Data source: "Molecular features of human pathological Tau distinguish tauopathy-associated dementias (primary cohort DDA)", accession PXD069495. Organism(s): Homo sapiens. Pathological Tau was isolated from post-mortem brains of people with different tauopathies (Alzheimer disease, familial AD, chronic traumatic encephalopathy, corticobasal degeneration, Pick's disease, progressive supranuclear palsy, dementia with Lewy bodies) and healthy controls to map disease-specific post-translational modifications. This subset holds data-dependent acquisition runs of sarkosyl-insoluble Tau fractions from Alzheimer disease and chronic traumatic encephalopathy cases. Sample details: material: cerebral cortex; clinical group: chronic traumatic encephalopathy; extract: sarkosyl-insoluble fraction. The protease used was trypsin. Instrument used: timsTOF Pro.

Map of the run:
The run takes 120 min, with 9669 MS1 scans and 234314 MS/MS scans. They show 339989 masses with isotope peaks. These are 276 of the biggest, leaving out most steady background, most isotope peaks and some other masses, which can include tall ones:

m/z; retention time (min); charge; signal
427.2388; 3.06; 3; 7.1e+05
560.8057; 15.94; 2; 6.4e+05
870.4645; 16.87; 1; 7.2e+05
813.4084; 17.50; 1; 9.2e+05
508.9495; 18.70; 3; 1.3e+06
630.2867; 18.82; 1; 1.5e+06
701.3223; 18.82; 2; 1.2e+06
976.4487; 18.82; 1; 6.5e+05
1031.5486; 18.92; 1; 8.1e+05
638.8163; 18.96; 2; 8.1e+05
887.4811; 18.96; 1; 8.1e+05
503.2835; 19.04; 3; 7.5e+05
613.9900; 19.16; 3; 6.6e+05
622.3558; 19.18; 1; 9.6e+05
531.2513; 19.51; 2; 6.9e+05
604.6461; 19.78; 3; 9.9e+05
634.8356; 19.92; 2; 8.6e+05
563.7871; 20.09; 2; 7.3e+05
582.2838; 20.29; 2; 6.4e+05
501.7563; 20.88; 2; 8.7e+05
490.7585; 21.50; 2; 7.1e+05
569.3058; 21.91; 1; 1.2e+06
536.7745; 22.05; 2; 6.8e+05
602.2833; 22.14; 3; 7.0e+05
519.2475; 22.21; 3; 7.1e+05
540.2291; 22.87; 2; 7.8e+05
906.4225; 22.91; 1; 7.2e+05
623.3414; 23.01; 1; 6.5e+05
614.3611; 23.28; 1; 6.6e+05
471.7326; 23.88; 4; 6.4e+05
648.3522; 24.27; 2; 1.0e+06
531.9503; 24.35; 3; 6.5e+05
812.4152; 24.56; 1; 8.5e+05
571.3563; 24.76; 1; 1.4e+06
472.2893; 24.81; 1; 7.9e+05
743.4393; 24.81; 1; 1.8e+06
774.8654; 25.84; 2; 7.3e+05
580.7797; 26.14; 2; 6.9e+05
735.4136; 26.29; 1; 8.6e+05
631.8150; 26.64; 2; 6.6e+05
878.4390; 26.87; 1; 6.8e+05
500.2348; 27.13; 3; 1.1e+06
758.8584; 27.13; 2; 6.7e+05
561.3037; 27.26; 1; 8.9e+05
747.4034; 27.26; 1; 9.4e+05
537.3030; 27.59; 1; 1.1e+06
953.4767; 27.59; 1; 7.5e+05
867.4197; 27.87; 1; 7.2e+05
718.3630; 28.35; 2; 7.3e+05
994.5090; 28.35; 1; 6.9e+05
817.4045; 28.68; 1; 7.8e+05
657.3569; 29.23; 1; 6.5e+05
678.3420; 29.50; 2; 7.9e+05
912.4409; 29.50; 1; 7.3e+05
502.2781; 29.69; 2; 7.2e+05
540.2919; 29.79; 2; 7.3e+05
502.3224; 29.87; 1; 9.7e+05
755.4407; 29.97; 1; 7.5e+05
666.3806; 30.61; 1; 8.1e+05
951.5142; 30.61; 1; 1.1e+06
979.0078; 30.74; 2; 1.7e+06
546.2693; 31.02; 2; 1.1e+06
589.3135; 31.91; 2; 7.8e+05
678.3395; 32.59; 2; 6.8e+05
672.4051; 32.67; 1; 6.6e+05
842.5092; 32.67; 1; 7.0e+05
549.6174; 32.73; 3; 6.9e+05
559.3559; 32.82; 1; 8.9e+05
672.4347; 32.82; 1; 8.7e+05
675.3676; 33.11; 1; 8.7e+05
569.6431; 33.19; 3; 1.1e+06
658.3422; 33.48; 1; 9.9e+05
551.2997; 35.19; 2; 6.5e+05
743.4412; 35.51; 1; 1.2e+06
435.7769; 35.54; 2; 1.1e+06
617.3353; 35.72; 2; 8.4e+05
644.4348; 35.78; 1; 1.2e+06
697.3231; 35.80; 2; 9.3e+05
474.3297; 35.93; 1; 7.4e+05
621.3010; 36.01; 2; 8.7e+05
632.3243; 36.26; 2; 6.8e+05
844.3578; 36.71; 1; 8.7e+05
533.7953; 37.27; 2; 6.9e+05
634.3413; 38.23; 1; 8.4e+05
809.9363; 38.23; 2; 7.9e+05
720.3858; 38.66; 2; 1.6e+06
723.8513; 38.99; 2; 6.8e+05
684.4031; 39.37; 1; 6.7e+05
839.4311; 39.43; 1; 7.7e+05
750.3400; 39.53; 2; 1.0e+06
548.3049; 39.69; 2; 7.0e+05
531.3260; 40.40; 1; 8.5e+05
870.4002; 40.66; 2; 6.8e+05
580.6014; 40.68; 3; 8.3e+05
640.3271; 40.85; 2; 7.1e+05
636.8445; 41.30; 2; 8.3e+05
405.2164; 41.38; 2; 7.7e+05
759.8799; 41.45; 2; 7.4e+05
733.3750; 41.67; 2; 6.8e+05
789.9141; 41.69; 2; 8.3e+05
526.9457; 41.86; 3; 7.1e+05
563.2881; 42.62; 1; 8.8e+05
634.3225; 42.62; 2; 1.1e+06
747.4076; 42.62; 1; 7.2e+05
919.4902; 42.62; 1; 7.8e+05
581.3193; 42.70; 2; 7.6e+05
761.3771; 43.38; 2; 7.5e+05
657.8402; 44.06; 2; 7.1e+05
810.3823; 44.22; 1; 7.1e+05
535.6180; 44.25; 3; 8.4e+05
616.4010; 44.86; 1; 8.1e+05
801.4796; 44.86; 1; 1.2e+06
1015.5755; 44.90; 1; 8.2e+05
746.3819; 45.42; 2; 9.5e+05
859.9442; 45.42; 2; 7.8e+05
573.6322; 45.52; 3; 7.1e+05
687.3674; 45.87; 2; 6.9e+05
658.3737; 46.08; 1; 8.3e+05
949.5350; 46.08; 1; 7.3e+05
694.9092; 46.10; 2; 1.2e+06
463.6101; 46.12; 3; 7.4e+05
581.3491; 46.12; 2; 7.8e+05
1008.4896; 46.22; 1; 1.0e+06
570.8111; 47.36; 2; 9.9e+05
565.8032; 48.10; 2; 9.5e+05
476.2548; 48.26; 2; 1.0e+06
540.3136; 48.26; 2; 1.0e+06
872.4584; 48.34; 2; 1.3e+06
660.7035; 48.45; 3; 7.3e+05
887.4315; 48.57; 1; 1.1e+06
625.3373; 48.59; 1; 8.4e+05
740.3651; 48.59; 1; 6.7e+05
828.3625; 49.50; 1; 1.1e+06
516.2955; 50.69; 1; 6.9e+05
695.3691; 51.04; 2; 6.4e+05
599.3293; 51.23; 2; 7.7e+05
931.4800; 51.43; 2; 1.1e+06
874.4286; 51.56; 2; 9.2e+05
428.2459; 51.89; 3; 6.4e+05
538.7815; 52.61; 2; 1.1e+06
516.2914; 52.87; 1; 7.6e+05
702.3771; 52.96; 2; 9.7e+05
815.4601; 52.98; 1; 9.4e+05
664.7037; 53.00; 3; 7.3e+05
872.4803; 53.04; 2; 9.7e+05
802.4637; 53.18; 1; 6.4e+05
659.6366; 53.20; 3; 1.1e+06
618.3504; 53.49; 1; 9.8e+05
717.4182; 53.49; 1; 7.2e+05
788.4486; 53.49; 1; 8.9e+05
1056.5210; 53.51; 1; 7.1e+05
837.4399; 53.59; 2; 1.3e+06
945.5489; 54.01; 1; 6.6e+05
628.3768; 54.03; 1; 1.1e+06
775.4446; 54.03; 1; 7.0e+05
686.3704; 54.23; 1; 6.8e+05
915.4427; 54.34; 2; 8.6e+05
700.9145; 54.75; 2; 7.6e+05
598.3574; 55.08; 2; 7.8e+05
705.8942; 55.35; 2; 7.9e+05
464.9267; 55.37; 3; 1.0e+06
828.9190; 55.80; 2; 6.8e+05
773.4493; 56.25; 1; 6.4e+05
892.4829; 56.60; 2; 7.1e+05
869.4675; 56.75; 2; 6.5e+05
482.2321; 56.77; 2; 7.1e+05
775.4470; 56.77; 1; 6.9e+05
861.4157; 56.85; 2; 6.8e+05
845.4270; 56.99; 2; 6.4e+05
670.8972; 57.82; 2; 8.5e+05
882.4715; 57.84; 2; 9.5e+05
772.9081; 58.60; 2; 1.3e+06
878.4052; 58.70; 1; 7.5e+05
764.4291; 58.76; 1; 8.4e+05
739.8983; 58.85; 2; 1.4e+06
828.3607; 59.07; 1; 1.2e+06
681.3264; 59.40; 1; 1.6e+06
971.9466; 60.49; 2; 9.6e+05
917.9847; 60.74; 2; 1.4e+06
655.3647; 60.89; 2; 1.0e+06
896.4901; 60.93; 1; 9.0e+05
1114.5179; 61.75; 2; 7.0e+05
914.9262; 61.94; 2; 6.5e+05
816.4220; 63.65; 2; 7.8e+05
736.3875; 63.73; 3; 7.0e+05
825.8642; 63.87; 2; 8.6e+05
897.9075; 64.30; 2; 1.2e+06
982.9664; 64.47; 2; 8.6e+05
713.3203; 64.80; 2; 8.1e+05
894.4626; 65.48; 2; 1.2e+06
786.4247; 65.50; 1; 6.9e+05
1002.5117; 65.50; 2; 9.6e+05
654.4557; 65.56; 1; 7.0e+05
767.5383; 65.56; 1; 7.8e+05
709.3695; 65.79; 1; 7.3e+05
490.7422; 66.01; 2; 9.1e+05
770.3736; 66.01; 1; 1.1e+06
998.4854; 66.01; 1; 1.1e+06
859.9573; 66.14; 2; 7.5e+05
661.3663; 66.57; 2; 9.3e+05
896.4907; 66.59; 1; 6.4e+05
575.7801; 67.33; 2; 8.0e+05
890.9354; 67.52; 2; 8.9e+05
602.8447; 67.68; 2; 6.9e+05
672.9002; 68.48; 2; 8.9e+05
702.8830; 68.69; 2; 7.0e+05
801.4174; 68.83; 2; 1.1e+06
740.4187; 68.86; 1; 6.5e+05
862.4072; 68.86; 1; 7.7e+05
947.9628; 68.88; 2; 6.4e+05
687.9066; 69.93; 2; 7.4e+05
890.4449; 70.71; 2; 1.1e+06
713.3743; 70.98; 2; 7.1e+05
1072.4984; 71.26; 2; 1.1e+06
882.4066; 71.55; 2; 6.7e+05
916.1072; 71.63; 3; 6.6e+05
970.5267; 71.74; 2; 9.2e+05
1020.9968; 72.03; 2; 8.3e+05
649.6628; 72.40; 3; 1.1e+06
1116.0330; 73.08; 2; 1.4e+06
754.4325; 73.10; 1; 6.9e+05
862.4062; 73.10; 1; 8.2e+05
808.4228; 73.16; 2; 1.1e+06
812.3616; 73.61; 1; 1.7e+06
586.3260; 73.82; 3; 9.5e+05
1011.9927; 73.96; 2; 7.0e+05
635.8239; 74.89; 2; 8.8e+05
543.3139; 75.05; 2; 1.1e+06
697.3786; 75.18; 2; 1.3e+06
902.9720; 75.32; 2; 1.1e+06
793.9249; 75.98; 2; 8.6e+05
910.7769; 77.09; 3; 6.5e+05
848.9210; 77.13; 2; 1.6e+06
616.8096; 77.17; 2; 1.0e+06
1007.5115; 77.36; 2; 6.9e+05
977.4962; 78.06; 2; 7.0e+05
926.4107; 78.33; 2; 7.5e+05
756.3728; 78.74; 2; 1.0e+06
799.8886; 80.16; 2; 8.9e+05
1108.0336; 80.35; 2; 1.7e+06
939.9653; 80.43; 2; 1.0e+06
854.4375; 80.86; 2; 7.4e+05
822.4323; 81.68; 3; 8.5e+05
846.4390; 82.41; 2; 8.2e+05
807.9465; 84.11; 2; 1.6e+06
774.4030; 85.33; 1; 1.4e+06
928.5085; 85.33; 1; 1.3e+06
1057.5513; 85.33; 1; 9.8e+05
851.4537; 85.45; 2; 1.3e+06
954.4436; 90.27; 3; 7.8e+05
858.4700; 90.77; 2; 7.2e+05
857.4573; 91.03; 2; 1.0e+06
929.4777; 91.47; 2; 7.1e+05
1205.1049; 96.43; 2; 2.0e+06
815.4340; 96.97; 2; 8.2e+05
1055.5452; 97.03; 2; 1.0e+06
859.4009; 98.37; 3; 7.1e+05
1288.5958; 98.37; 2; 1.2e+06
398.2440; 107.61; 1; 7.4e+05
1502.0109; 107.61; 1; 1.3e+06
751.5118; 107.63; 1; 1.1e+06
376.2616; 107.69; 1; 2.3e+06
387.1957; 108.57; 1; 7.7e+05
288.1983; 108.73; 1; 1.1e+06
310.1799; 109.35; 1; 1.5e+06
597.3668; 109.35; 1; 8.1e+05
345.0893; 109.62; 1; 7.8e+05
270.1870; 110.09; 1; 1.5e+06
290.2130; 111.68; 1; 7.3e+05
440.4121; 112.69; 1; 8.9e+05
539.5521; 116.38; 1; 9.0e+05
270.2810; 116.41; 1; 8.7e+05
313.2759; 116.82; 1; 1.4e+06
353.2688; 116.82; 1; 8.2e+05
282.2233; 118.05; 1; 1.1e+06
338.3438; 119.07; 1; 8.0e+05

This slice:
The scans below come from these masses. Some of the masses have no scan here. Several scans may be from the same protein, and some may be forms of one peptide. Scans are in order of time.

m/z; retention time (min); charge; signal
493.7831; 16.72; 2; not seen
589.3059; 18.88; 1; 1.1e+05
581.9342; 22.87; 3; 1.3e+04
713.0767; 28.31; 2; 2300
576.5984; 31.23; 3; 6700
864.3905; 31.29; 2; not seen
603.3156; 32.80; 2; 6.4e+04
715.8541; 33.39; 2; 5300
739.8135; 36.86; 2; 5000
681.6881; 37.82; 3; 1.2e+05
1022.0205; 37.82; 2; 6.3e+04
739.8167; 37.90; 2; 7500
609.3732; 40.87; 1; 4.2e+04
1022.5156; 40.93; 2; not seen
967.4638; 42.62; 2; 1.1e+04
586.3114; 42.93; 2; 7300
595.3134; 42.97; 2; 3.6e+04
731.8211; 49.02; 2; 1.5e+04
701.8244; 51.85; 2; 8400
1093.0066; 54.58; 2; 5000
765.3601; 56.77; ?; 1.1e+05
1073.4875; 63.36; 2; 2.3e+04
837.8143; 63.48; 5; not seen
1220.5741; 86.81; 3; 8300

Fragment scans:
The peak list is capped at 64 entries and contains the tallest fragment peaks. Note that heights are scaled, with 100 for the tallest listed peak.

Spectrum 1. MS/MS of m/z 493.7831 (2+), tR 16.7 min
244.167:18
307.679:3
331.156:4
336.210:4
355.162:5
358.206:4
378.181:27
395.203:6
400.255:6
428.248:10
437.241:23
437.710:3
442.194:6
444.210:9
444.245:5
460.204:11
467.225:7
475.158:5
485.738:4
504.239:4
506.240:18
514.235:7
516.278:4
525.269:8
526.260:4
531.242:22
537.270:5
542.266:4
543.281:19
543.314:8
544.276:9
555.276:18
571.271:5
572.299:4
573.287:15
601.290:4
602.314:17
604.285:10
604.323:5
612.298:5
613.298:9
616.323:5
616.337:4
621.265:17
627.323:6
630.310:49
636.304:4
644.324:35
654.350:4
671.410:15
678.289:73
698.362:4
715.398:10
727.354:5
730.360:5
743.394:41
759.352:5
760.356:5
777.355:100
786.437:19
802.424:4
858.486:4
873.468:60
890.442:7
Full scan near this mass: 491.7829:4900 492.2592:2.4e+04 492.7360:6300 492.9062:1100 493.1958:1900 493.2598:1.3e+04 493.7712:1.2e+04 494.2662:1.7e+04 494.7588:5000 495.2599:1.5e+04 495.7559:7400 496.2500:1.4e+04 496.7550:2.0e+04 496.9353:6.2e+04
Call: ISDKEAVPK [high, 99%]
From: Microtubule-associated protein 2 (MAP2, P11137)
Fragment ions:
mz,ion
244.167,y_2
336.210,y_6^2+
428.248,int KEAV
437.241,y_8^2+
444.210,int DKEA
444.245,b_4
460.204,int SDKE
543.314,y_5
555.276,b_5-H2O
573.287,b_5
644.324,b_6
671.410,y_6
715.398,a_7
743.394,b_7
786.437,y_7
873.468,y_8

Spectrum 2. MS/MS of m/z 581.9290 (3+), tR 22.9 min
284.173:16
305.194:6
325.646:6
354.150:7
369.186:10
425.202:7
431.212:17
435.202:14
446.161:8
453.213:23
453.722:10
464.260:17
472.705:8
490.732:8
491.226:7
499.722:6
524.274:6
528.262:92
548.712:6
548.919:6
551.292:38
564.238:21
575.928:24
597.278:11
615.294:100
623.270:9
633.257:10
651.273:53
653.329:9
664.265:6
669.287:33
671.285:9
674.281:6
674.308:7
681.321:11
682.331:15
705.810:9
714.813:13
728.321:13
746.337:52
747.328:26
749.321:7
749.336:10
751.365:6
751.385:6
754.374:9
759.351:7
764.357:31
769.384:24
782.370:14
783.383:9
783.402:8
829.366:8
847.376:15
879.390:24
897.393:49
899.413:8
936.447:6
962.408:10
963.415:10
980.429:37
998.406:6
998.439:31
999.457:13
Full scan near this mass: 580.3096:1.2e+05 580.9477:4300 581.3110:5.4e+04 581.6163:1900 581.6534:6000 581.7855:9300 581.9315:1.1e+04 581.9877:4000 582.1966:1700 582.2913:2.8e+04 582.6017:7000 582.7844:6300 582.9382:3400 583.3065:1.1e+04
Call: ESVHESIDTMSPM(+15.99)HK [high, 99%]
From: Microtubule-associated protein 2 (MAP2, P11137)
Fragment ions:
mz,ion
284.173,y_2
431.212,y_3
435.202,b_4-H2O
453.213,b_4
464.260,y_4-CH4SO
472.705,y_8-H2O^2+
499.722,b_9^2+
528.262,y_4
551.292,y_5-CH4SO
564.238,b_5-H2O
575.928,precursor-H2O^3+
597.278,y_5-H2O
615.294,y_5
651.273,b_6-H2O
669.287,b_6
682.331,y_6-CH4SO
705.810,y_12-H2O^2+
714.813,y_12^2+
728.321,y_6-H2O
746.337,y_6
754.374,a_7
764.357,y_13^2+
782.370,b_7
783.383,y_7-CH4SO
829.366,y_7-H2O
847.376,y_7
879.390,b_8-H2O
897.393,b_8
962.408,y_8
963.415,y_8 isotope
980.429,b_9-H2O
998.439,b_9

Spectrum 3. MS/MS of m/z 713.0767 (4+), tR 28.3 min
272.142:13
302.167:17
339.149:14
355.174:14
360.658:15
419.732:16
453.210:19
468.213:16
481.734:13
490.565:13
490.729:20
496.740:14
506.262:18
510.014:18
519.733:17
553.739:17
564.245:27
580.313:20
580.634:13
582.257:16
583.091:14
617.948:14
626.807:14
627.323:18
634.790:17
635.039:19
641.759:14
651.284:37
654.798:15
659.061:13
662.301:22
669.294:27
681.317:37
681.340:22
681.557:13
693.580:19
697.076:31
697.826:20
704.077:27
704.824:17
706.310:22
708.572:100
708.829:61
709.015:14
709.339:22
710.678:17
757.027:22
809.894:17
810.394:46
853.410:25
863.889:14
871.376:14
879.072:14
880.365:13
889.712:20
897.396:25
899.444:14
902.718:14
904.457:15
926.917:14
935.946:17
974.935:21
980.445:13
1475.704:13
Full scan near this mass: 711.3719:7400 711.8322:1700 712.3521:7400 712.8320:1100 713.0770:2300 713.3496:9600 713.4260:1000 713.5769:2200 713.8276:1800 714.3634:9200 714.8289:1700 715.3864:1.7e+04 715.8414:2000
Call: ESVHESIDTMSPM(+15.99)HKN(+0.98)GDKEFQTGK [very low, 25%] or ESVHESIDTM(+15.99)SPMHKN(+0.98)GDKEFQTGK [very low, 25%] or another sequence or form [low, 50%]
The peaks do not settle the modification site.
From: Microtubule-associated protein 2 (MAP2, P11137), if the peptide is right
Fragment ions under the best match:
mz,ion
355.174,y_6^2+
453.210,b_4
490.729,b_9-H2O^2+
496.740,y_9-NH3^2+
564.245,b_5-H2O
580.313,y_5
582.257,b_5
617.948,y_16^3+
626.807,y_11^2+
651.284,b_6-H2O
669.294,b_6
697.076,precursor-CH4SO^4+
708.572,precursor-H2O^4+
708.829,precursor-NH3^4+
709.339,y_6
897.396,b_8
980.445,b_9-H2O

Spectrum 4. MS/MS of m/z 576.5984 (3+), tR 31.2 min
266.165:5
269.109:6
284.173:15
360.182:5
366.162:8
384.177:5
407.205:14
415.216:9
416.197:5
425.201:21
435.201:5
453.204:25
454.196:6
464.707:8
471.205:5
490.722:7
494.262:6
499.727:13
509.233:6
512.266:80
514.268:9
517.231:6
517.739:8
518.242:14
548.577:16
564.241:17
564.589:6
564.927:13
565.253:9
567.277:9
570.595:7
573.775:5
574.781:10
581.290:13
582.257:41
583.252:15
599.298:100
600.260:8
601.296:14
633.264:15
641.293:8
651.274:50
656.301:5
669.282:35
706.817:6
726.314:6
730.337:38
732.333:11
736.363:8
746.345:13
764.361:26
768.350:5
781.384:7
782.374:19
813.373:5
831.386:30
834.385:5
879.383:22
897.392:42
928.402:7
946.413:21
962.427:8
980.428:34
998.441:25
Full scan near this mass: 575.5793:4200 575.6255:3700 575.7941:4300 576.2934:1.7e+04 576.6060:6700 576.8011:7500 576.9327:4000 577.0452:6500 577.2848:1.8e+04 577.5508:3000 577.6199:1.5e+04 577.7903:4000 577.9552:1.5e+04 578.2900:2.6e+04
Compared with scan 2, the neutral mass is about 15.99 Da lighter. Recurring here: scan 2's b_4, b_6, b_7, b_8, b_9, b_9^2+ and y_2. Shifted by that mass: scan 2's y_3 to 415.216, y_4 to 512.266, y_5 to 599.298, y_6 to 730.337, y_7 to 831.386.
Call: ESVHESIDTMSPMHK [high, 99%]
From: Microtubule-associated protein 2 (MAP2, P11137)
Fragment ions:
mz,ion
269.109,int MH
284.173,y_2
366.162,int PMH
415.216,y_3
416.197,y_7^2+
435.201,b_4-H2O
453.204,b_4
464.707,y_8-H2O^2+
490.722,b_9-H2O^2+
499.727,b_9^2+
512.266,y_4
564.241,b_5-H2O
565.253,b_10^2+
570.595,precursor-H2O^3+
573.775,y_10^2+
581.290,y_5-H2O
582.257,b_5
599.298,y_5
641.293,a_6
651.274,b_6-H2O
669.282,b_6
706.817,y_12^2+
730.337,y_6
764.361,b_7-H2O
782.374,b_7
813.373,y_7-H2O
831.386,y_7
879.383,b_8-H2O
897.392,b_8
928.402,y_8-H2O
946.413,y_8
980.428,b_9-H2O
998.441,b_9

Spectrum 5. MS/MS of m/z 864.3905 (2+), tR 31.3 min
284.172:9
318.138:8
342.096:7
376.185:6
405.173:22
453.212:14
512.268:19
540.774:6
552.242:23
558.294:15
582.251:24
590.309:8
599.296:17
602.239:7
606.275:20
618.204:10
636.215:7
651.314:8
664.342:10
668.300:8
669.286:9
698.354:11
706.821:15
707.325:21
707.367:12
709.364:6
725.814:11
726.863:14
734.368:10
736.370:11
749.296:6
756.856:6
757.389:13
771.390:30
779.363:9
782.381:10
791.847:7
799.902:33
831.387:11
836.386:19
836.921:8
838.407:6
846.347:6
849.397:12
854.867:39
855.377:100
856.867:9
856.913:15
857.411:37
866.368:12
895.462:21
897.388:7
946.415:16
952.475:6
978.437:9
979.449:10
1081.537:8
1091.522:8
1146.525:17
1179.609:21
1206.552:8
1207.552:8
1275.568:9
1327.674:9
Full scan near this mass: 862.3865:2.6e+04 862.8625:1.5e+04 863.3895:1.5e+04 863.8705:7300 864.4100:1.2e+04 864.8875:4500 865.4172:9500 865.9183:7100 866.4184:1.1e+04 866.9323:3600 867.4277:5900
Same neutral mass as scan 4, in a different charge state and at about the same time. Shared peaks include scan 4's b_7, b_8, y_2, y_4, y_5, y_7, y_8 and y_12^2+.
Call: ESVHESIDTMSPMHK [high, 99%]
From: Microtubule-associated protein 2 (MAP2, P11137)
Fragment ions:
mz,ion
284.172,y_2
453.212,b_4
512.268,y_4
582.251,b_5
599.296,y_5
669.286,b_6
706.821,y_12^2+
707.325,y_12^2+ isotope
782.381,b_7
831.387,y_7
855.377,precursor-H2O^2+
897.388,b_8
946.415,y_8
1146.525,y_10
1275.568,y_11
Likely also present: EFDEDLEDKTENDK [z=2] - y_3 376.185, y_5 606.275, b_5 636.215, y_6 734.368, b_6 749.296, y_7 849.397, y_8 978.437, y_9 1091.522, y_10 1206.552

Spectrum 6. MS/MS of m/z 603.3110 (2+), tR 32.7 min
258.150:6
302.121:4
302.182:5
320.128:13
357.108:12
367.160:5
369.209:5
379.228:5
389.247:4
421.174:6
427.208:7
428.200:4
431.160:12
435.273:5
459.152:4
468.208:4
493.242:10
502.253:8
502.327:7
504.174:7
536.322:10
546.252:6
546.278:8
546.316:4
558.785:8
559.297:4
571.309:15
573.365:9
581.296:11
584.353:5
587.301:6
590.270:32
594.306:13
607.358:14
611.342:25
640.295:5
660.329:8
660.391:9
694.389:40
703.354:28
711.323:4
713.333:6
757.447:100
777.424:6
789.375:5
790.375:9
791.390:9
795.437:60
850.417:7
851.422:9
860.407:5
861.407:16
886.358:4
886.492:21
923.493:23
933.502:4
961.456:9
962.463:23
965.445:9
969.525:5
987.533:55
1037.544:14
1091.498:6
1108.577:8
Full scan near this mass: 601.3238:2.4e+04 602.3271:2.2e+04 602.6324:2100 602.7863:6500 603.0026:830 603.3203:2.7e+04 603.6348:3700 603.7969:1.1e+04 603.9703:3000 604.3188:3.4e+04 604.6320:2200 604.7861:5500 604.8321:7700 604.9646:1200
Call: AM(+15.99)TEPSALIEK [high, 99%]
From: Microtubule-associated protein 2 (MAP2, P11137)
Fragment ions:
mz,ion
302.121,b_3-H2O
320.128,b_3
379.228,y_7^2+
389.247,y_3
431.160,b_4-H2O
502.327,y_4
558.785,y_10-H2O^2+
571.309,precursor-CH4SO^2+
573.365,y_5
594.306,precursor-H2O^2+
611.342,int PSALIE
640.295,b_7-CH4SO
660.391,y_6
757.447,y_7
886.492,y_8
969.525,y_9-H2O
987.533,y_9

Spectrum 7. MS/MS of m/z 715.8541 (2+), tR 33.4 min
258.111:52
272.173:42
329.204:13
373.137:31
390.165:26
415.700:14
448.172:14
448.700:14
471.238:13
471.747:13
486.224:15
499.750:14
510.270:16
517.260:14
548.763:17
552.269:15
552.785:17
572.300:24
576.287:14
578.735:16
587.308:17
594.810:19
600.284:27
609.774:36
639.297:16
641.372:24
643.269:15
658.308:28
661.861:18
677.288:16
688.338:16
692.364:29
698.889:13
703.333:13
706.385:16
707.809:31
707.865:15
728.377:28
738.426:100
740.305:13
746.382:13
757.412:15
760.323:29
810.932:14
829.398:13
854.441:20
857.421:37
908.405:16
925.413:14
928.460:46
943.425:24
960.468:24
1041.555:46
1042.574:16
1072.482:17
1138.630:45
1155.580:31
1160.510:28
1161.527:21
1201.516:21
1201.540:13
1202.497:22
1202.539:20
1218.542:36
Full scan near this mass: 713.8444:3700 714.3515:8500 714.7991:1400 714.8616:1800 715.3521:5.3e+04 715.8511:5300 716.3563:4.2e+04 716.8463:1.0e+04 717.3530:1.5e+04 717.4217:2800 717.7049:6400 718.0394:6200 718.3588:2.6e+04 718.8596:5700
Call: VLEEEKEAINQE [high, 99%]
From: Microtubule-associated protein 2 (MAP2, P11137)
Fragment ions:
mz,ion
258.111,y_2-H2O
373.137,y_3-NH3
390.165,y_3
471.238,b_4
486.224,y_4-NH3
600.284,b_5
609.774,y_10^2+
703.333,y_6
728.377,b_6
857.421,b_7
928.460,b_8
943.425,y_8-NH3
960.468,y_8
1041.555,b_9
1072.482,y_9-NH3
1155.580,b_10
1201.516,y_10-NH3
1218.542,y_10

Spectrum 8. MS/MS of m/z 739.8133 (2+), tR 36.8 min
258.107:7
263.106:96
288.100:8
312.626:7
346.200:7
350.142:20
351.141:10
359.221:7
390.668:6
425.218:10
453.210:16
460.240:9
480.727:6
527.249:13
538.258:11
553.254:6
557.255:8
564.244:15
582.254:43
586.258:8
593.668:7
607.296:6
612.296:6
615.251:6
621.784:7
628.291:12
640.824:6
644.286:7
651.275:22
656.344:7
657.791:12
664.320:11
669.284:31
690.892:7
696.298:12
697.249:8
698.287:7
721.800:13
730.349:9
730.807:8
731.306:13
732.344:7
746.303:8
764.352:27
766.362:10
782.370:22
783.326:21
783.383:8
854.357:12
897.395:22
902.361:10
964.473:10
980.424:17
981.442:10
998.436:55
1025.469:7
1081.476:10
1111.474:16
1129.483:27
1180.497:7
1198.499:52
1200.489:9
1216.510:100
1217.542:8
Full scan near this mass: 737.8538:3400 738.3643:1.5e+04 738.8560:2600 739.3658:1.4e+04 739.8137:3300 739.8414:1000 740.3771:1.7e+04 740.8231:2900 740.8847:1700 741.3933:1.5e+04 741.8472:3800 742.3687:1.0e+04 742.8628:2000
Against scan 2, the neutral mass is about 265.15 Da lighter. Shared peaks include that scan's b_4, b_6, b_7, b_8 and b_9. Moved by the same mass: scan 2's y_4 to 263.106 (y_2 here), y_5 to 350.142 (y_3 here), y_8 to 697.249 (y_6 here).
Call: ESVHESIDTMSPM(+15.99) [medium, 75%] or ESVHESIDTMSP(+15.99)M [very low, 25%]
The peaks do not settle the modification site.
From: Microtubule-associated protein 2 (MAP2, P11137)
Fragment ions under the best match:
mz,ion
263.106,y_2
350.142,y_3
453.210,b_4
564.244,b_5-H2O
582.254,b_5
651.275,b_6-H2O
669.284,b_6
697.249,y_6
730.807,precursor-H2O^2+
731.306,precursor-NH3^2+
764.352,b_7-H2O
782.370,b_7
897.395,b_8
980.424,b_9-H2O
998.436,b_9
1111.474,b_10-H2O
1129.483,b_10
1198.499,b_11-H2O
1216.510,b_11

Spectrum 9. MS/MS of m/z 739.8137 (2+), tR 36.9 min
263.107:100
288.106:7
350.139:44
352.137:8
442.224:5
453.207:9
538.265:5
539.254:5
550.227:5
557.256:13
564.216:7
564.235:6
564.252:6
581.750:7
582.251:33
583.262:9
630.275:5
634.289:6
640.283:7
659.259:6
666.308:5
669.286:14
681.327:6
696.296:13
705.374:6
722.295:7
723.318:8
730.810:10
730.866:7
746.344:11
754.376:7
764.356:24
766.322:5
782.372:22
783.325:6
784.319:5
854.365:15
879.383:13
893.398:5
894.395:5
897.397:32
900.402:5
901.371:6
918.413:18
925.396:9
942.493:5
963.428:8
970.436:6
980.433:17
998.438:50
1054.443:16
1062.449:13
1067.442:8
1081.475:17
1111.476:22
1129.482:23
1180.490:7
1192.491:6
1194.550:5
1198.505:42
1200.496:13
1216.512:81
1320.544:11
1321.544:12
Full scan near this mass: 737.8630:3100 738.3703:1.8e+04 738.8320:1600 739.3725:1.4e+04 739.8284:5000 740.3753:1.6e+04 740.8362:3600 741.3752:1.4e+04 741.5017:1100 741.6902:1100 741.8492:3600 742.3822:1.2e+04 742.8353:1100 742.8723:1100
Compared with scan 2, this peptide measures about 265.15 Da lighter. Recurring here: scan 2's b_4, b_6, b_7, b_8 and b_9. Moved by the same mass: scan 2's y_4 to 263.107 (y_2 here), y_5 to 350.139 (y_3 here).
Call: ESVHESIDTMSPM(+15.99) [fairly high, 85%] or ESVHESIDTMSP(+15.99)M [very low, 10%]
The peaks do not settle the modification site.
From: Microtubule-associated protein 2 (MAP2, P11137)
Fragment ions under the best match:
mz,ion
263.107,y_2
350.139,y_3
453.207,b_4
564.216,y_5-H2O
564.235,b_5-H2O
582.251,b_5
669.286,b_6
730.810,precursor-H2O^2+
746.344,y_7-CH4SO
754.376,a_7
764.356,b_7-H2O
782.372,b_7
879.383,b_8-H2O
897.397,b_8
980.433,b_9-H2O
998.438,b_9
1111.476,b_10-H2O
1129.482,b_10
1198.505,b_11-H2O
1216.512,b_11

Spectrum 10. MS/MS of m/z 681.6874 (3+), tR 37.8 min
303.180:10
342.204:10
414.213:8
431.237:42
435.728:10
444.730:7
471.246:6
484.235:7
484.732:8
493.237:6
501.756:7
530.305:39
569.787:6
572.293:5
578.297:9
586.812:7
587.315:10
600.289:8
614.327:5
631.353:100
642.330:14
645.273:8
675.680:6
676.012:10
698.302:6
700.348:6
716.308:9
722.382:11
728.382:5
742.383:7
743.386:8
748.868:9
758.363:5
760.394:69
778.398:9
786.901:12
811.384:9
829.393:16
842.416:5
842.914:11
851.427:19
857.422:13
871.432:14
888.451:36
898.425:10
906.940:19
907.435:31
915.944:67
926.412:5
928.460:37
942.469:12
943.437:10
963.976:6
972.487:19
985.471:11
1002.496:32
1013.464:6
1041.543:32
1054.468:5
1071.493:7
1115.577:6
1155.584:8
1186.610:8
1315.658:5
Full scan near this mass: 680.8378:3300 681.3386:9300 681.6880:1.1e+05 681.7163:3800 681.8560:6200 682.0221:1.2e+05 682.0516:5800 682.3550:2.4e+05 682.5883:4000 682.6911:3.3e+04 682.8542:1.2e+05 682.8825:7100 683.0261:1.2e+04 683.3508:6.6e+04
Against scan 7, this peptide measures about 612.35 Da heavier. Shared peaks include that scan's b_4, b_5, b_6, b_7, b_8, b_9 and b_10. Shifted by that mass, divided by the ion's charge: scan 7's y_3 to 1002.496 (y_8 here), y_6 to 1315.658 (y_11 here), y_10^2+ to 915.944 (y_15^2+ here).
Call: VLEEEKEAINQETVQQR [high, 99%]
From: Microtubule-associated protein 2 (MAP2, P11137)
Fragment ions:
mz,ion
303.180,y_2
342.204,b_3
414.213,y_3-NH3
431.237,y_3
435.728,y_7-H2O^2+
444.730,y_7^2+
471.246,b_4
493.237,y_8-NH3^2+
501.756,y_8^2+
530.305,y_4
569.787,b_10-NH3^2+
572.293,a_5
578.297,b_10^2+
600.289,b_5
614.327,y_5-NH3
631.353,y_5
642.330,b_11^2+
675.680,precursor-H2O^3+
676.012,precursor-NH3^3+
722.382,y_12^2+
728.382,b_6
742.383,y_6-H2O
748.868,b_13-NH3^2+
760.394,y_6
778.398,y_13-NH3^2+
786.901,y_13^2+
842.416,y_14-H2O^2+
842.914,y_14-NH3^2+
851.427,y_14^2+
857.422,b_7
871.432,y_7-NH3
888.451,y_7
906.940,y_15-H2O^2+
907.435,y_15-NH3^2+
915.944,y_15^2+
928.460,b_8
963.976,y_16-NH3^2+
972.487,y_16^2+
985.471,y_8-NH3
1002.496,y_8
1041.543,b_9
1115.577,y_9
1155.584,b_10
1186.610,y_10
1315.658,y_11

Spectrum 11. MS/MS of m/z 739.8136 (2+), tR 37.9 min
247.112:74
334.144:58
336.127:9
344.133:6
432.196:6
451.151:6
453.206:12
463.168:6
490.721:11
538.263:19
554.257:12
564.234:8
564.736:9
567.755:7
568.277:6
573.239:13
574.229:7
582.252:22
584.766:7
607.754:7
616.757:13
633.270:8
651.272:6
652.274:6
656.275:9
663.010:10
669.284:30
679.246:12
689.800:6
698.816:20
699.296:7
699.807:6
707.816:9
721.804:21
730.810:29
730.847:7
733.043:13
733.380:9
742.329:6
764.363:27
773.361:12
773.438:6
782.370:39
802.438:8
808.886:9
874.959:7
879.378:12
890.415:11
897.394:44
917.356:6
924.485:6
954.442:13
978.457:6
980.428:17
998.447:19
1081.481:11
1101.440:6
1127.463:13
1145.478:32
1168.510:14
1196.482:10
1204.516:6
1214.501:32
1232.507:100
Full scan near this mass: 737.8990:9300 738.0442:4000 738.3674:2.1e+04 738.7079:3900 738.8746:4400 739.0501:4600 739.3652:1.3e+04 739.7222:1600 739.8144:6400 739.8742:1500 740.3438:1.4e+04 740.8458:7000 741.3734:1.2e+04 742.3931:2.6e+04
Same precursor as scan 9. A modification may sit on another residue here, which would move the fragments between the two sites. Shared peaks include that scan's b_4, b_5, b_6, b_7, b_8 and b_9.
Call: ESVHESIDTM(+15.99)SPM [high, 99%]
From: Microtubule-associated protein 2 (MAP2, P11137)
Fragment ions:
mz,ion
247.112,y_2
334.144,y_3
451.151,int DTM(+15.99)S
453.206,b_4
463.168,y_4-H2O
490.721,b_9-H2O^2+
554.257,a_5
564.234,b_5-H2O
573.239,b_10^2+
582.252,b_5
607.754,b_11-H2O^2+
616.757,b_11^2+
651.272,b_6-H2O
656.275,b_12-H2O^2+
669.284,b_6
679.246,y_6-H2O
707.816,precursor-CH4SO^2+
730.810,precursor-H2O^2+
764.363,b_7-H2O
782.370,b_7
879.378,b_8-H2O
897.394,b_8
980.428,b_9-H2O
998.447,b_9
1081.481,b_10-CH4SO
1127.463,b_10-H2O
1145.478,b_10
1168.510,b_11-CH4SO
1204.516,a_11
1214.501,b_11-H2O
1232.507,b_11

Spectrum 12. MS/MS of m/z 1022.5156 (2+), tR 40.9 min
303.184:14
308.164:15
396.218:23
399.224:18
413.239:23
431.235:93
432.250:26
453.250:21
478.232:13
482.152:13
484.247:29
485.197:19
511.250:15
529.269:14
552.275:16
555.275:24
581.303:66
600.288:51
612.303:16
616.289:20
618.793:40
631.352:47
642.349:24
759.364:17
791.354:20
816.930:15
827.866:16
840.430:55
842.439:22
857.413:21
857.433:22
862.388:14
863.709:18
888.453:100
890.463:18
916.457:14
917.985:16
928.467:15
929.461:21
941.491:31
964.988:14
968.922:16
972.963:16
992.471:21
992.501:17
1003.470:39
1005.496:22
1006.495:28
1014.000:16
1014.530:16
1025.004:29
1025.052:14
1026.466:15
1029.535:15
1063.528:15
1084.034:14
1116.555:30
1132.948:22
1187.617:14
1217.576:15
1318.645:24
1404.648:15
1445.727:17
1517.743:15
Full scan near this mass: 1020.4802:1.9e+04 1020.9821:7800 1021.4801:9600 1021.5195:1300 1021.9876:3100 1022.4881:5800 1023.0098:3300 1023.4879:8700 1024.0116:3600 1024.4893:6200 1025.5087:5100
Compared with scan 10, the neutral mass is about 0.98 Da heavier. The peaks in common include scan 10's b_5, b_7, b_8, y_3, y_5 and y_7. Shifted by that mass, divided by the ion's charge: scan 10's y_8 to 1003.470, y_9 to 1116.555, y_16^2+ to 972.963.
Call: VLEEEKEAIN(+0.98)QETVQQR [high, 98%]
From: Microtubule-associated protein 2 (MAP2, P11137)
Fragment ions:
mz,ion
431.235,y_3
600.288,b_5
631.352,y_5
857.433,b_7
888.453,y_7
928.467,b_8
972.963,y_16^2+
1003.470,y_8
1014.000,precursor-NH3^2+
1116.555,y_9
1187.617,y_10

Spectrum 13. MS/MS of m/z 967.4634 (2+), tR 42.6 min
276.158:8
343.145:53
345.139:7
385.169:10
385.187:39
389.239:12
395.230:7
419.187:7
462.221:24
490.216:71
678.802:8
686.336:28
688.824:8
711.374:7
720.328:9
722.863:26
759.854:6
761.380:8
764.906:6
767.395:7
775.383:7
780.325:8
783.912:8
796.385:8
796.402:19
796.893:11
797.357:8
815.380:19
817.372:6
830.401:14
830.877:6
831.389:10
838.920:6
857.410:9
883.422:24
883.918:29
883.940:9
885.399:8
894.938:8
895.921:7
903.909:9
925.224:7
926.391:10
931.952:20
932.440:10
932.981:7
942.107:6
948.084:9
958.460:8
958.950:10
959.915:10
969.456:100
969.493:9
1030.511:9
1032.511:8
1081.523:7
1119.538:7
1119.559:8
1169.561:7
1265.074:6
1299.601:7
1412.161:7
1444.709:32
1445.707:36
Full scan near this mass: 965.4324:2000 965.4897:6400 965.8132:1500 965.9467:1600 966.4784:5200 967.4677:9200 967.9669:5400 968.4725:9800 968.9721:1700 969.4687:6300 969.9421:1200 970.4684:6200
Call: APC(+71.04)FPVESKEEEQIEK [high, 99%]
From: Microtubule-associated protein 2 (MAP2, P11137)
Fragment ions:
mz,ion
276.158,y_2
343.145,b_3
389.239,y_3
462.221,a_4
490.216,b_4
686.336,b_6
722.863,y_12^2+
775.383,y_6
796.402,y_13^2+
797.357,b_7-H2O
815.380,b_7
883.422,y_14^2+
883.918,y_14^2+ isotope
885.399,b_15-H2O^2+
931.952,y_15^2+
958.460,precursor-H2O^2+
958.950,precursor-NH3^2+
1030.511,b_9
1032.511,y_8
1119.559,y_9
1444.709,y_12
1445.707,y_12 isotope

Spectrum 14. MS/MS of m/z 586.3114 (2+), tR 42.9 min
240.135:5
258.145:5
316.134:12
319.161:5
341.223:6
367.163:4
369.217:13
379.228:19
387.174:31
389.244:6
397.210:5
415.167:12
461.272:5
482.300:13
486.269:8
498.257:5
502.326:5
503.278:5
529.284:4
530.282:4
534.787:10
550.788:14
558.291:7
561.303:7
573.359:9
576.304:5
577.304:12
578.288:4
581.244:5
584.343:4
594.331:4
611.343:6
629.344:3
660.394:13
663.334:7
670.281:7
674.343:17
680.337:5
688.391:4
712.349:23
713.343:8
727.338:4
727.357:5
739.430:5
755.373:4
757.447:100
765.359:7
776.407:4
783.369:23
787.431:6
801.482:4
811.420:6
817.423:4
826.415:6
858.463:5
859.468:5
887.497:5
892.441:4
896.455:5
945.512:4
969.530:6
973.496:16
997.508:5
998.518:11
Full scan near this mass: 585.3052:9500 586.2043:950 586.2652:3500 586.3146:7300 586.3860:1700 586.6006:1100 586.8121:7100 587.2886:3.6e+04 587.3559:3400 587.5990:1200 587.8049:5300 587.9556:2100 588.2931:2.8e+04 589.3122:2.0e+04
Against scan 6, this peptide measures about 34.00 Da lighter. Recurring here: that scan's y_3, y_4, y_5, y_6, y_7 and y_7^2+.
Call: AMT(-18.01)EPSALIEK [low, 60%] or AMTE(-18.01)PSALIEK [very low, 30%]
The peaks do not settle the modification site.
From: Microtubule-associated protein 2 (MAP2, P11137)
Fragment ions under the best match:
mz,ion
258.145,y_2-H2O
369.217,int PSAL
379.228,y_7^2+
387.174,a_4
389.244,y_3
415.167,b_4
482.300,int PSALI
502.326,y_4
550.788,y_10^2+
573.359,y_5
577.304,precursor-H2O^2+
581.244,b_6-H2O
611.343,int PSALIE
660.394,y_6
670.281,b_7
739.430,y_7-H2O
755.373,a_8
757.447,y_7
765.359,b_8-H2O
783.369,b_8
896.455,b_9
969.530,y_9

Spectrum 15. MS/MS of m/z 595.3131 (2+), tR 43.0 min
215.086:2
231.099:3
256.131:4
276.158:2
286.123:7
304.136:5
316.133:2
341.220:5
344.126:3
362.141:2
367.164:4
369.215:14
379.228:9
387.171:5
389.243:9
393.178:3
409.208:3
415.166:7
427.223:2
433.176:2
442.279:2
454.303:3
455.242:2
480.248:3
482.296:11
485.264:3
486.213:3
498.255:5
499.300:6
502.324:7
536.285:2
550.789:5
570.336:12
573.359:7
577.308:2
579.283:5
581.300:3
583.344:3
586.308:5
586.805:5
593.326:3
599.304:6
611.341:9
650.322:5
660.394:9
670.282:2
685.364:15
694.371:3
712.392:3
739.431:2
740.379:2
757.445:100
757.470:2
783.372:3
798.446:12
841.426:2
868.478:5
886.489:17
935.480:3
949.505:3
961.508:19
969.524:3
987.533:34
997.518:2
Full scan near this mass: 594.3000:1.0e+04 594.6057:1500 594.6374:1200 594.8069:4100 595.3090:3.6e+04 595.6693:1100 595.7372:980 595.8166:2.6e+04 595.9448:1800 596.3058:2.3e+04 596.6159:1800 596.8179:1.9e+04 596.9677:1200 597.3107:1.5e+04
Relative to scan 6, this peptide measures about 16.00 Da lighter. Shared peaks include scan 6's y_3, y_4, y_5, y_6, y_7, y_7^2+, y_8 and y_9. Shifted by that mass: scan 6's b_3 to 304.136.
Call: AMTEPSALIEK [high, 99%]
From: Microtubule-associated protein 2 (MAP2, P11137)
Fragment ions:
mz,ion
231.099,int TE
256.131,int PSA
276.158,y_2
286.123,b_3-H2O
304.136,b_3
344.126,int MTE-H2O
362.141,int MTE
369.215,int PSAL
379.228,y_7^2+
389.243,y_3
415.166,b_4-H2O
433.176,b_4
482.296,int PSALI
485.264,y_9-H2O^2+
502.324,y_4
550.789,y_10-H2O^2+
573.359,y_5
586.308,precursor-H2O^2+
586.805,precursor-NH3^2+
611.341,int PSALIE
660.394,y_6
670.282,b_7-H2O
739.431,y_7-H2O
757.445,y_7
783.372,b_8-H2O
868.478,y_8-H2O
886.489,y_8
969.524,y_9-H2O
987.533,y_9

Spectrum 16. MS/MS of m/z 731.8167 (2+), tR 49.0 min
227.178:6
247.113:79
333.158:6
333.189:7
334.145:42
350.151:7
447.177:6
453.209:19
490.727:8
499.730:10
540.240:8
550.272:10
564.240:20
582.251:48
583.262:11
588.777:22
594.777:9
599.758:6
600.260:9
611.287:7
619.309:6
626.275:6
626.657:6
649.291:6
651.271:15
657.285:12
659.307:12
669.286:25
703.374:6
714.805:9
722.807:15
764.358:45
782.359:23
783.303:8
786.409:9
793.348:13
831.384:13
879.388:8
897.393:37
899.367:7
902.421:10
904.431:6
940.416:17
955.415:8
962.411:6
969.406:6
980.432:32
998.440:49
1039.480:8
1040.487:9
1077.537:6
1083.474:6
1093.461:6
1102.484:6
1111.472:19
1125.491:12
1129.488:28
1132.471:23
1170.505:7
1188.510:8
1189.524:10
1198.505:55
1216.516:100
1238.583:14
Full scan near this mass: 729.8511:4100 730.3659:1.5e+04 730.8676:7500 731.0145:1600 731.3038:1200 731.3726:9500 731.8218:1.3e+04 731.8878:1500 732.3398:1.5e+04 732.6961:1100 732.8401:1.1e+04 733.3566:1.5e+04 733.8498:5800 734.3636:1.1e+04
Against scan 11, the neutral mass is about 15.99 Da lighter. Shared peaks include scan 11's b_4, b_5, b_6, b_7, b_8, b_9, y_2 and y_3. Shifted by that mass: scan 11's b_10 to 1129.488, b_11 to 1216.516.
Call: ESVHESIDTMSPM [high, 99%]
From: Microtubule-associated protein 2 (MAP2, P11137)
Fragment ions:
mz,ion
247.113,y_2
334.145,y_3
447.177,y_4-H2O
453.209,b_4
490.727,b_9-H2O^2+
499.730,b_9^2+
564.240,b_5-H2O
582.251,b_5
599.758,b_11-H2O^2+
600.260,b_11-H2O^2+ isotope
651.271,b_6-H2O
657.285,b_12^2+
669.286,b_6
722.807,precursor-H2O^2+
764.358,b_7-H2O
782.359,b_7
879.388,b_8-H2O
897.393,b_8
980.432,b_9-H2O
998.440,b_9
1111.472,b_10-H2O
1129.488,b_10
1198.505,b_11-H2O
1216.516,b_11

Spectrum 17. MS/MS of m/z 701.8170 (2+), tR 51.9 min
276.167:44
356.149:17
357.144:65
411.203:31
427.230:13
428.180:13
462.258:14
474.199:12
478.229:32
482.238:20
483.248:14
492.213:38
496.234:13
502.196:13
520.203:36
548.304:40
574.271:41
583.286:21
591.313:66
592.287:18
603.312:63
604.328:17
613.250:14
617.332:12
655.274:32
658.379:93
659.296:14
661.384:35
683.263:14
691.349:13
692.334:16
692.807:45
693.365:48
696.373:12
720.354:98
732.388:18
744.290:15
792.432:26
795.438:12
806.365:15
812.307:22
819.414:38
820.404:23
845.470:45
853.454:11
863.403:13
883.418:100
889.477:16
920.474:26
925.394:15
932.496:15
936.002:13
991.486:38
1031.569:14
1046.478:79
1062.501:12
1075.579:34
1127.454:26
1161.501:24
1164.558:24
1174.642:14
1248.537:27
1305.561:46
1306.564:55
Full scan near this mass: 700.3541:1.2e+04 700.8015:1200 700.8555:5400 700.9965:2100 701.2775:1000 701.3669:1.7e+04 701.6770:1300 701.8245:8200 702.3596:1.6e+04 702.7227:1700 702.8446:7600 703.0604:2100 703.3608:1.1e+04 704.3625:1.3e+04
Call: PGSDYYELSDTR [high, 99%]
From: Microtubule-associated protein 2 (MAP2, P11137)
Fragment ions:
mz,ion
276.167,y_2
357.144,b_4
478.229,y_4
502.196,b_5-H2O
520.203,b_5
591.313,y_5
655.274,a_6
683.263,b_6
692.807,precursor-H2O^2+
720.354,y_6
812.307,b_7
883.418,y_7
925.394,b_8
1046.478,y_8
1127.454,b_10
1161.501,y_9
1248.537,y_10
1305.561,y_11
1306.564,y_11 isotope

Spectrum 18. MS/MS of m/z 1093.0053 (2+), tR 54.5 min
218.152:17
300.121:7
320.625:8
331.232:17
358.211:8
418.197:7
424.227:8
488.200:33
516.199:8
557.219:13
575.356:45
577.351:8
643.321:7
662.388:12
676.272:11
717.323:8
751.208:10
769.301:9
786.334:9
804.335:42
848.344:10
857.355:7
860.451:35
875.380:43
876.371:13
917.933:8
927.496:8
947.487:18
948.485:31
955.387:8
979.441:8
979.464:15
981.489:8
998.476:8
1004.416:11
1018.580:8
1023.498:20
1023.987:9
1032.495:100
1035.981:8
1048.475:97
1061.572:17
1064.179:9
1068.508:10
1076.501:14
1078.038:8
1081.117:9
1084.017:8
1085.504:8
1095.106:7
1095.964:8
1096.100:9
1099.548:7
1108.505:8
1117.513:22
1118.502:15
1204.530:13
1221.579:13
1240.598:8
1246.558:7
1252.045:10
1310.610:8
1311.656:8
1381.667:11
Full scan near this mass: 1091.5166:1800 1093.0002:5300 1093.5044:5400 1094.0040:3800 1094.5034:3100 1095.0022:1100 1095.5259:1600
Call: no reliable match

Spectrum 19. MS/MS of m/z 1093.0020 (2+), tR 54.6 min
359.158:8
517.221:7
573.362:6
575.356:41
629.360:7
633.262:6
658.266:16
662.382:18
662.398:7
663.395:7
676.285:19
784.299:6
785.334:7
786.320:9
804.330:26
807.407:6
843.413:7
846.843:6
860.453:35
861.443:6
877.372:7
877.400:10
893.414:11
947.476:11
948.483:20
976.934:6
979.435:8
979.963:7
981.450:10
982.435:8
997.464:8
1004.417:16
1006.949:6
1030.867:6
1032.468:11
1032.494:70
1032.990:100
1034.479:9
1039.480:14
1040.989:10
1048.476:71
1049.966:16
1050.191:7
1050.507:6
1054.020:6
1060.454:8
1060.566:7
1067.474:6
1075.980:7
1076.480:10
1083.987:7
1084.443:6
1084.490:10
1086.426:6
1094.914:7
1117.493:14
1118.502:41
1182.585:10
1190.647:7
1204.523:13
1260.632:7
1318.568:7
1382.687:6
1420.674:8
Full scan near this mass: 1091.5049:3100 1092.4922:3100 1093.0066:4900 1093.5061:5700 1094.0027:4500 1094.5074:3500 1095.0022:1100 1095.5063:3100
Call: no peptide assigned

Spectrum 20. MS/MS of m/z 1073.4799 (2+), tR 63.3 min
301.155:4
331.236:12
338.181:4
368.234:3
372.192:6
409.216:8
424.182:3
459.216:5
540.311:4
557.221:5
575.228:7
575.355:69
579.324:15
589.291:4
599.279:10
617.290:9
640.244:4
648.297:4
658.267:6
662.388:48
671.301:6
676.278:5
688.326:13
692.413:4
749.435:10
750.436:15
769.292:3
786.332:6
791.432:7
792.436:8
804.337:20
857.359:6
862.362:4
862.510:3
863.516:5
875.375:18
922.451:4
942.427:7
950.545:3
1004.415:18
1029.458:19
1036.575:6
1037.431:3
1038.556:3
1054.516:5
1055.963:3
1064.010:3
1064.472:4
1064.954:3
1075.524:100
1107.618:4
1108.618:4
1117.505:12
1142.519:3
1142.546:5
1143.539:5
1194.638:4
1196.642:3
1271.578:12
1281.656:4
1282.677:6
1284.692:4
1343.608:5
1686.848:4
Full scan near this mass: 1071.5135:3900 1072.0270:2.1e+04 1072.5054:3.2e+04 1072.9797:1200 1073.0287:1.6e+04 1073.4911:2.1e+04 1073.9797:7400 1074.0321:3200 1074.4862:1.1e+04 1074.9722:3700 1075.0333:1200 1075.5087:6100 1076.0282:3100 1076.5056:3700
Call: ATGEESTQAEISC(+47.98)ESPFLAK [fairly high, 90%]
From: Microtubule-associated protein 2 (MAP2, P11137)
Fragment ions:
mz,ion
331.236,y_3
557.221,b_6-H2O
575.228,b_6
575.355,y_5
658.267,b_7-H2O
662.388,y_6
676.278,b_7
786.332,b_8-H2O
791.432,y_7
804.337,b_8
857.359,b_9-H2O
875.375,b_9
942.427,y_8
1004.415,b_10
1029.458,y_9
1064.472,precursor-H2O^2+
1064.954,precursor-NH3^2+
1117.505,b_11
1142.546,y_10
1271.578,y_11

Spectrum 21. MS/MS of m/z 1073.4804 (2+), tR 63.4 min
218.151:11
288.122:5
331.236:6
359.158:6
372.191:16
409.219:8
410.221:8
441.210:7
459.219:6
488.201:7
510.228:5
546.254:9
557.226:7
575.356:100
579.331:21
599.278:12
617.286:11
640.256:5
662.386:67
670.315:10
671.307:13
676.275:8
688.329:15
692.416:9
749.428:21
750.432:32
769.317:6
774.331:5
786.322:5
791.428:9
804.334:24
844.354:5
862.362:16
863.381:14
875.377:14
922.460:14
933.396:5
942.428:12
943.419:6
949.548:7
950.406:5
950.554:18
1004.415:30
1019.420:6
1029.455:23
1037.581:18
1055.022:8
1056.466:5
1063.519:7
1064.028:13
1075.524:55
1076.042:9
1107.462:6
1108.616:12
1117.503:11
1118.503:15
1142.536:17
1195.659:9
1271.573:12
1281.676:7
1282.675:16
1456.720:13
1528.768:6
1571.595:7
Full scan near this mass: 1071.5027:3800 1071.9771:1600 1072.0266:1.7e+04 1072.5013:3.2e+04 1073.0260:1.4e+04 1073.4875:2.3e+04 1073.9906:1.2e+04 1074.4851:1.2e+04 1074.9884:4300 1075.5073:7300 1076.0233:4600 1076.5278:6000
The same precursor as scan 20 and at about the same time. The peaks in common include scan 20's y_3, y_5, y_6, y_7, y_8, y_9, y_10 and y_11.
Call: ATGEESTQAEISC(+47.98)ESPFLAK [fairly high, 90%]
From: Microtubule-associated protein 2 (MAP2, P11137)
Fragment ions:
mz,ion
218.151,y_2
331.236,y_3
359.158,b_4
488.201,b_5
557.226,b_6-H2O
575.356,y_5
662.386,y_6
676.275,b_7
786.322,b_8-H2O
791.428,y_7
804.334,b_8
875.377,b_9
942.428,y_8
950.406,y_17-NH3^2+
1004.415,b_10
1029.455,y_9
1117.503,b_11
1118.503,b_11 isotope
1142.536,y_10
1271.573,y_11
1571.595,b_15

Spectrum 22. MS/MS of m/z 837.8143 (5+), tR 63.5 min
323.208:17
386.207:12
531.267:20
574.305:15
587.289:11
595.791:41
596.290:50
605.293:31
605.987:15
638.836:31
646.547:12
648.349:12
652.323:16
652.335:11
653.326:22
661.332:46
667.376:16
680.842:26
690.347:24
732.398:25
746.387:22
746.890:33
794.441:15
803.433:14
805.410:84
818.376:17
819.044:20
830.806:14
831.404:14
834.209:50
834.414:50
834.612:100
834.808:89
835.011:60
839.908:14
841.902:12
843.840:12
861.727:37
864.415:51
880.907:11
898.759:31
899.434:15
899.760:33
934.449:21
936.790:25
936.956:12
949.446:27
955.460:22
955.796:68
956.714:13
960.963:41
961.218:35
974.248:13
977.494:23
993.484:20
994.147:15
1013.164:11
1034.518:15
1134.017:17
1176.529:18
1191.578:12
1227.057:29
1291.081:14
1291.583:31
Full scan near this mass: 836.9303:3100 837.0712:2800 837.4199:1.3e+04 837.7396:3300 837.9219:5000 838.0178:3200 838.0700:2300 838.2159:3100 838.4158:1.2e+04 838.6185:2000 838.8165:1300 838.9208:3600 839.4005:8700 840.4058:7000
Call: ESKPPKPADEEIGIIQTSTEHTFSEQKDQEPTTDMLK [fairly high, 90%]
From: Microtubule-associated protein 2 (MAP2, P11137)
Fragment ions:
mz,ion
323.208,int KPP
531.267,b_10-H2O^2+
595.791,b_11-H2O^2+
596.290,b_11-H2O^2+ isotope
652.335,b_12-H2O^2+
653.326,y_11^2+
661.332,b_12^2+
667.376,b_6
680.842,b_13-H2O^2+
690.347,y_6-H2O
746.387,b_14^2+
746.890,b_14^2+ isotope
805.410,y_7
818.376,y_21^3+
834.209,precursor-H2O^5+
834.414,precursor-NH3^5+
834.612,precursor-NH3^5+ isotope
834.808,precursor-NH3^5+ 2nd isotope
835.011,precursor-NH3^5+ 3rd isotope
898.759,y_23^3+
934.449,y_8
949.446,y_16^2+
955.460,y_25^3+
955.796,y_25^3+ isotope
1176.529,y_20^2+
1227.057,y_21^2+
1291.081,y_22^2+
1291.583,y_22^2+ isotope

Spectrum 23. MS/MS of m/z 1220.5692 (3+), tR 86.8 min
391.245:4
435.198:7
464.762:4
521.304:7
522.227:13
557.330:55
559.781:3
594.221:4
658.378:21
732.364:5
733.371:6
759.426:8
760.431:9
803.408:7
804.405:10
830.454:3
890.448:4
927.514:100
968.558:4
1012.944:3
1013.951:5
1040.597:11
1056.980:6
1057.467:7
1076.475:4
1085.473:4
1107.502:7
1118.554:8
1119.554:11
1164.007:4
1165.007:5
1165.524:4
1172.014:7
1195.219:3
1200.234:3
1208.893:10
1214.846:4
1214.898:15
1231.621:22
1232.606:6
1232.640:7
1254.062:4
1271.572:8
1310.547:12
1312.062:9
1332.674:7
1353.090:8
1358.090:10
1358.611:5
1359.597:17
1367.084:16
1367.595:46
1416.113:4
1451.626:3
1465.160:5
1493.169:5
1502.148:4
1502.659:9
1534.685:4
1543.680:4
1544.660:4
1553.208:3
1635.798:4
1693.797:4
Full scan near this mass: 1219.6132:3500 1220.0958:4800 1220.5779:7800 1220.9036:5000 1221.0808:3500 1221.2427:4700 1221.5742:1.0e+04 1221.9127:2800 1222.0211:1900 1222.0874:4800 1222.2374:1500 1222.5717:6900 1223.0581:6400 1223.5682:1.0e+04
Call: none found

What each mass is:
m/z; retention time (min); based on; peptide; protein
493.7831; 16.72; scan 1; ISDKEAVPK; MAP2
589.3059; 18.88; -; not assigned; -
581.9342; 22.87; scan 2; ESVHESIDTMSPM(+15.99)HK; MAP2
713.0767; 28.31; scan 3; ESVHESIDTMSPM(+15.99)HKN(+0.98)GDKEFQTGK (only a guess); MAP2, if the peptide is right
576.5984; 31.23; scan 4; ESVHESIDTMSPMHK; MAP2
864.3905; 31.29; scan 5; ESVHESIDTMSPMHK; MAP2
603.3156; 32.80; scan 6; AM(+15.99)TEPSALIEK; MAP2
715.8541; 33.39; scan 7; VLEEEKEAINQE; MAP2
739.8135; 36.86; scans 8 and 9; ESVHESIDTMSPM(+15.99) (site uncertain); MAP2
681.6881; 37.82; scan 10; VLEEEKEAINQETVQQR; MAP2
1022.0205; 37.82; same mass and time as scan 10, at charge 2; VLEEEKEAINQETVQQR; MAP2
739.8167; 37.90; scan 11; ESVHESIDTM(+15.99)SPM; MAP2
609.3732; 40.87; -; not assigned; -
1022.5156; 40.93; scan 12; VLEEEKEAIN(+0.98)QETVQQR; MAP2
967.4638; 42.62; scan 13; APC(+71.04)FPVESKEEEQIEK; MAP2
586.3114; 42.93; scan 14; AMT(-18.01)EPSALIEK (site uncertain); MAP2
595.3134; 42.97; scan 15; AMTEPSALIEK; MAP2
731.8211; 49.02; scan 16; ESVHESIDTMSPM; MAP2
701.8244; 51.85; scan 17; PGSDYYELSDTR; MAP2
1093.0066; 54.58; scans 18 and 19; not assigned; -
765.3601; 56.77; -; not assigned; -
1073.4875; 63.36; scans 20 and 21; ATGEESTQAEISC(+47.98)ESPFLAK; MAP2
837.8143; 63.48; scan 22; ESKPPKPADEEIGIIQTSTEHTFSEQKDQEPTTDMLK; MAP2
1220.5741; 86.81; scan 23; not assigned; -

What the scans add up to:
- Scans 1, 2, 4, 5, 6, 7, 8, 9, 10, 11, 12, 13, 14, 15, 16, 17, 20, 21 and 22: 10 peptides of Microtubule-associated protein 2 (MAP2, P11137). These scans cover residues 407-423, 450-495, 520-530, 588-614, 756-771 and 774-793 of its 1827 residues. Scan 3 may belong here too.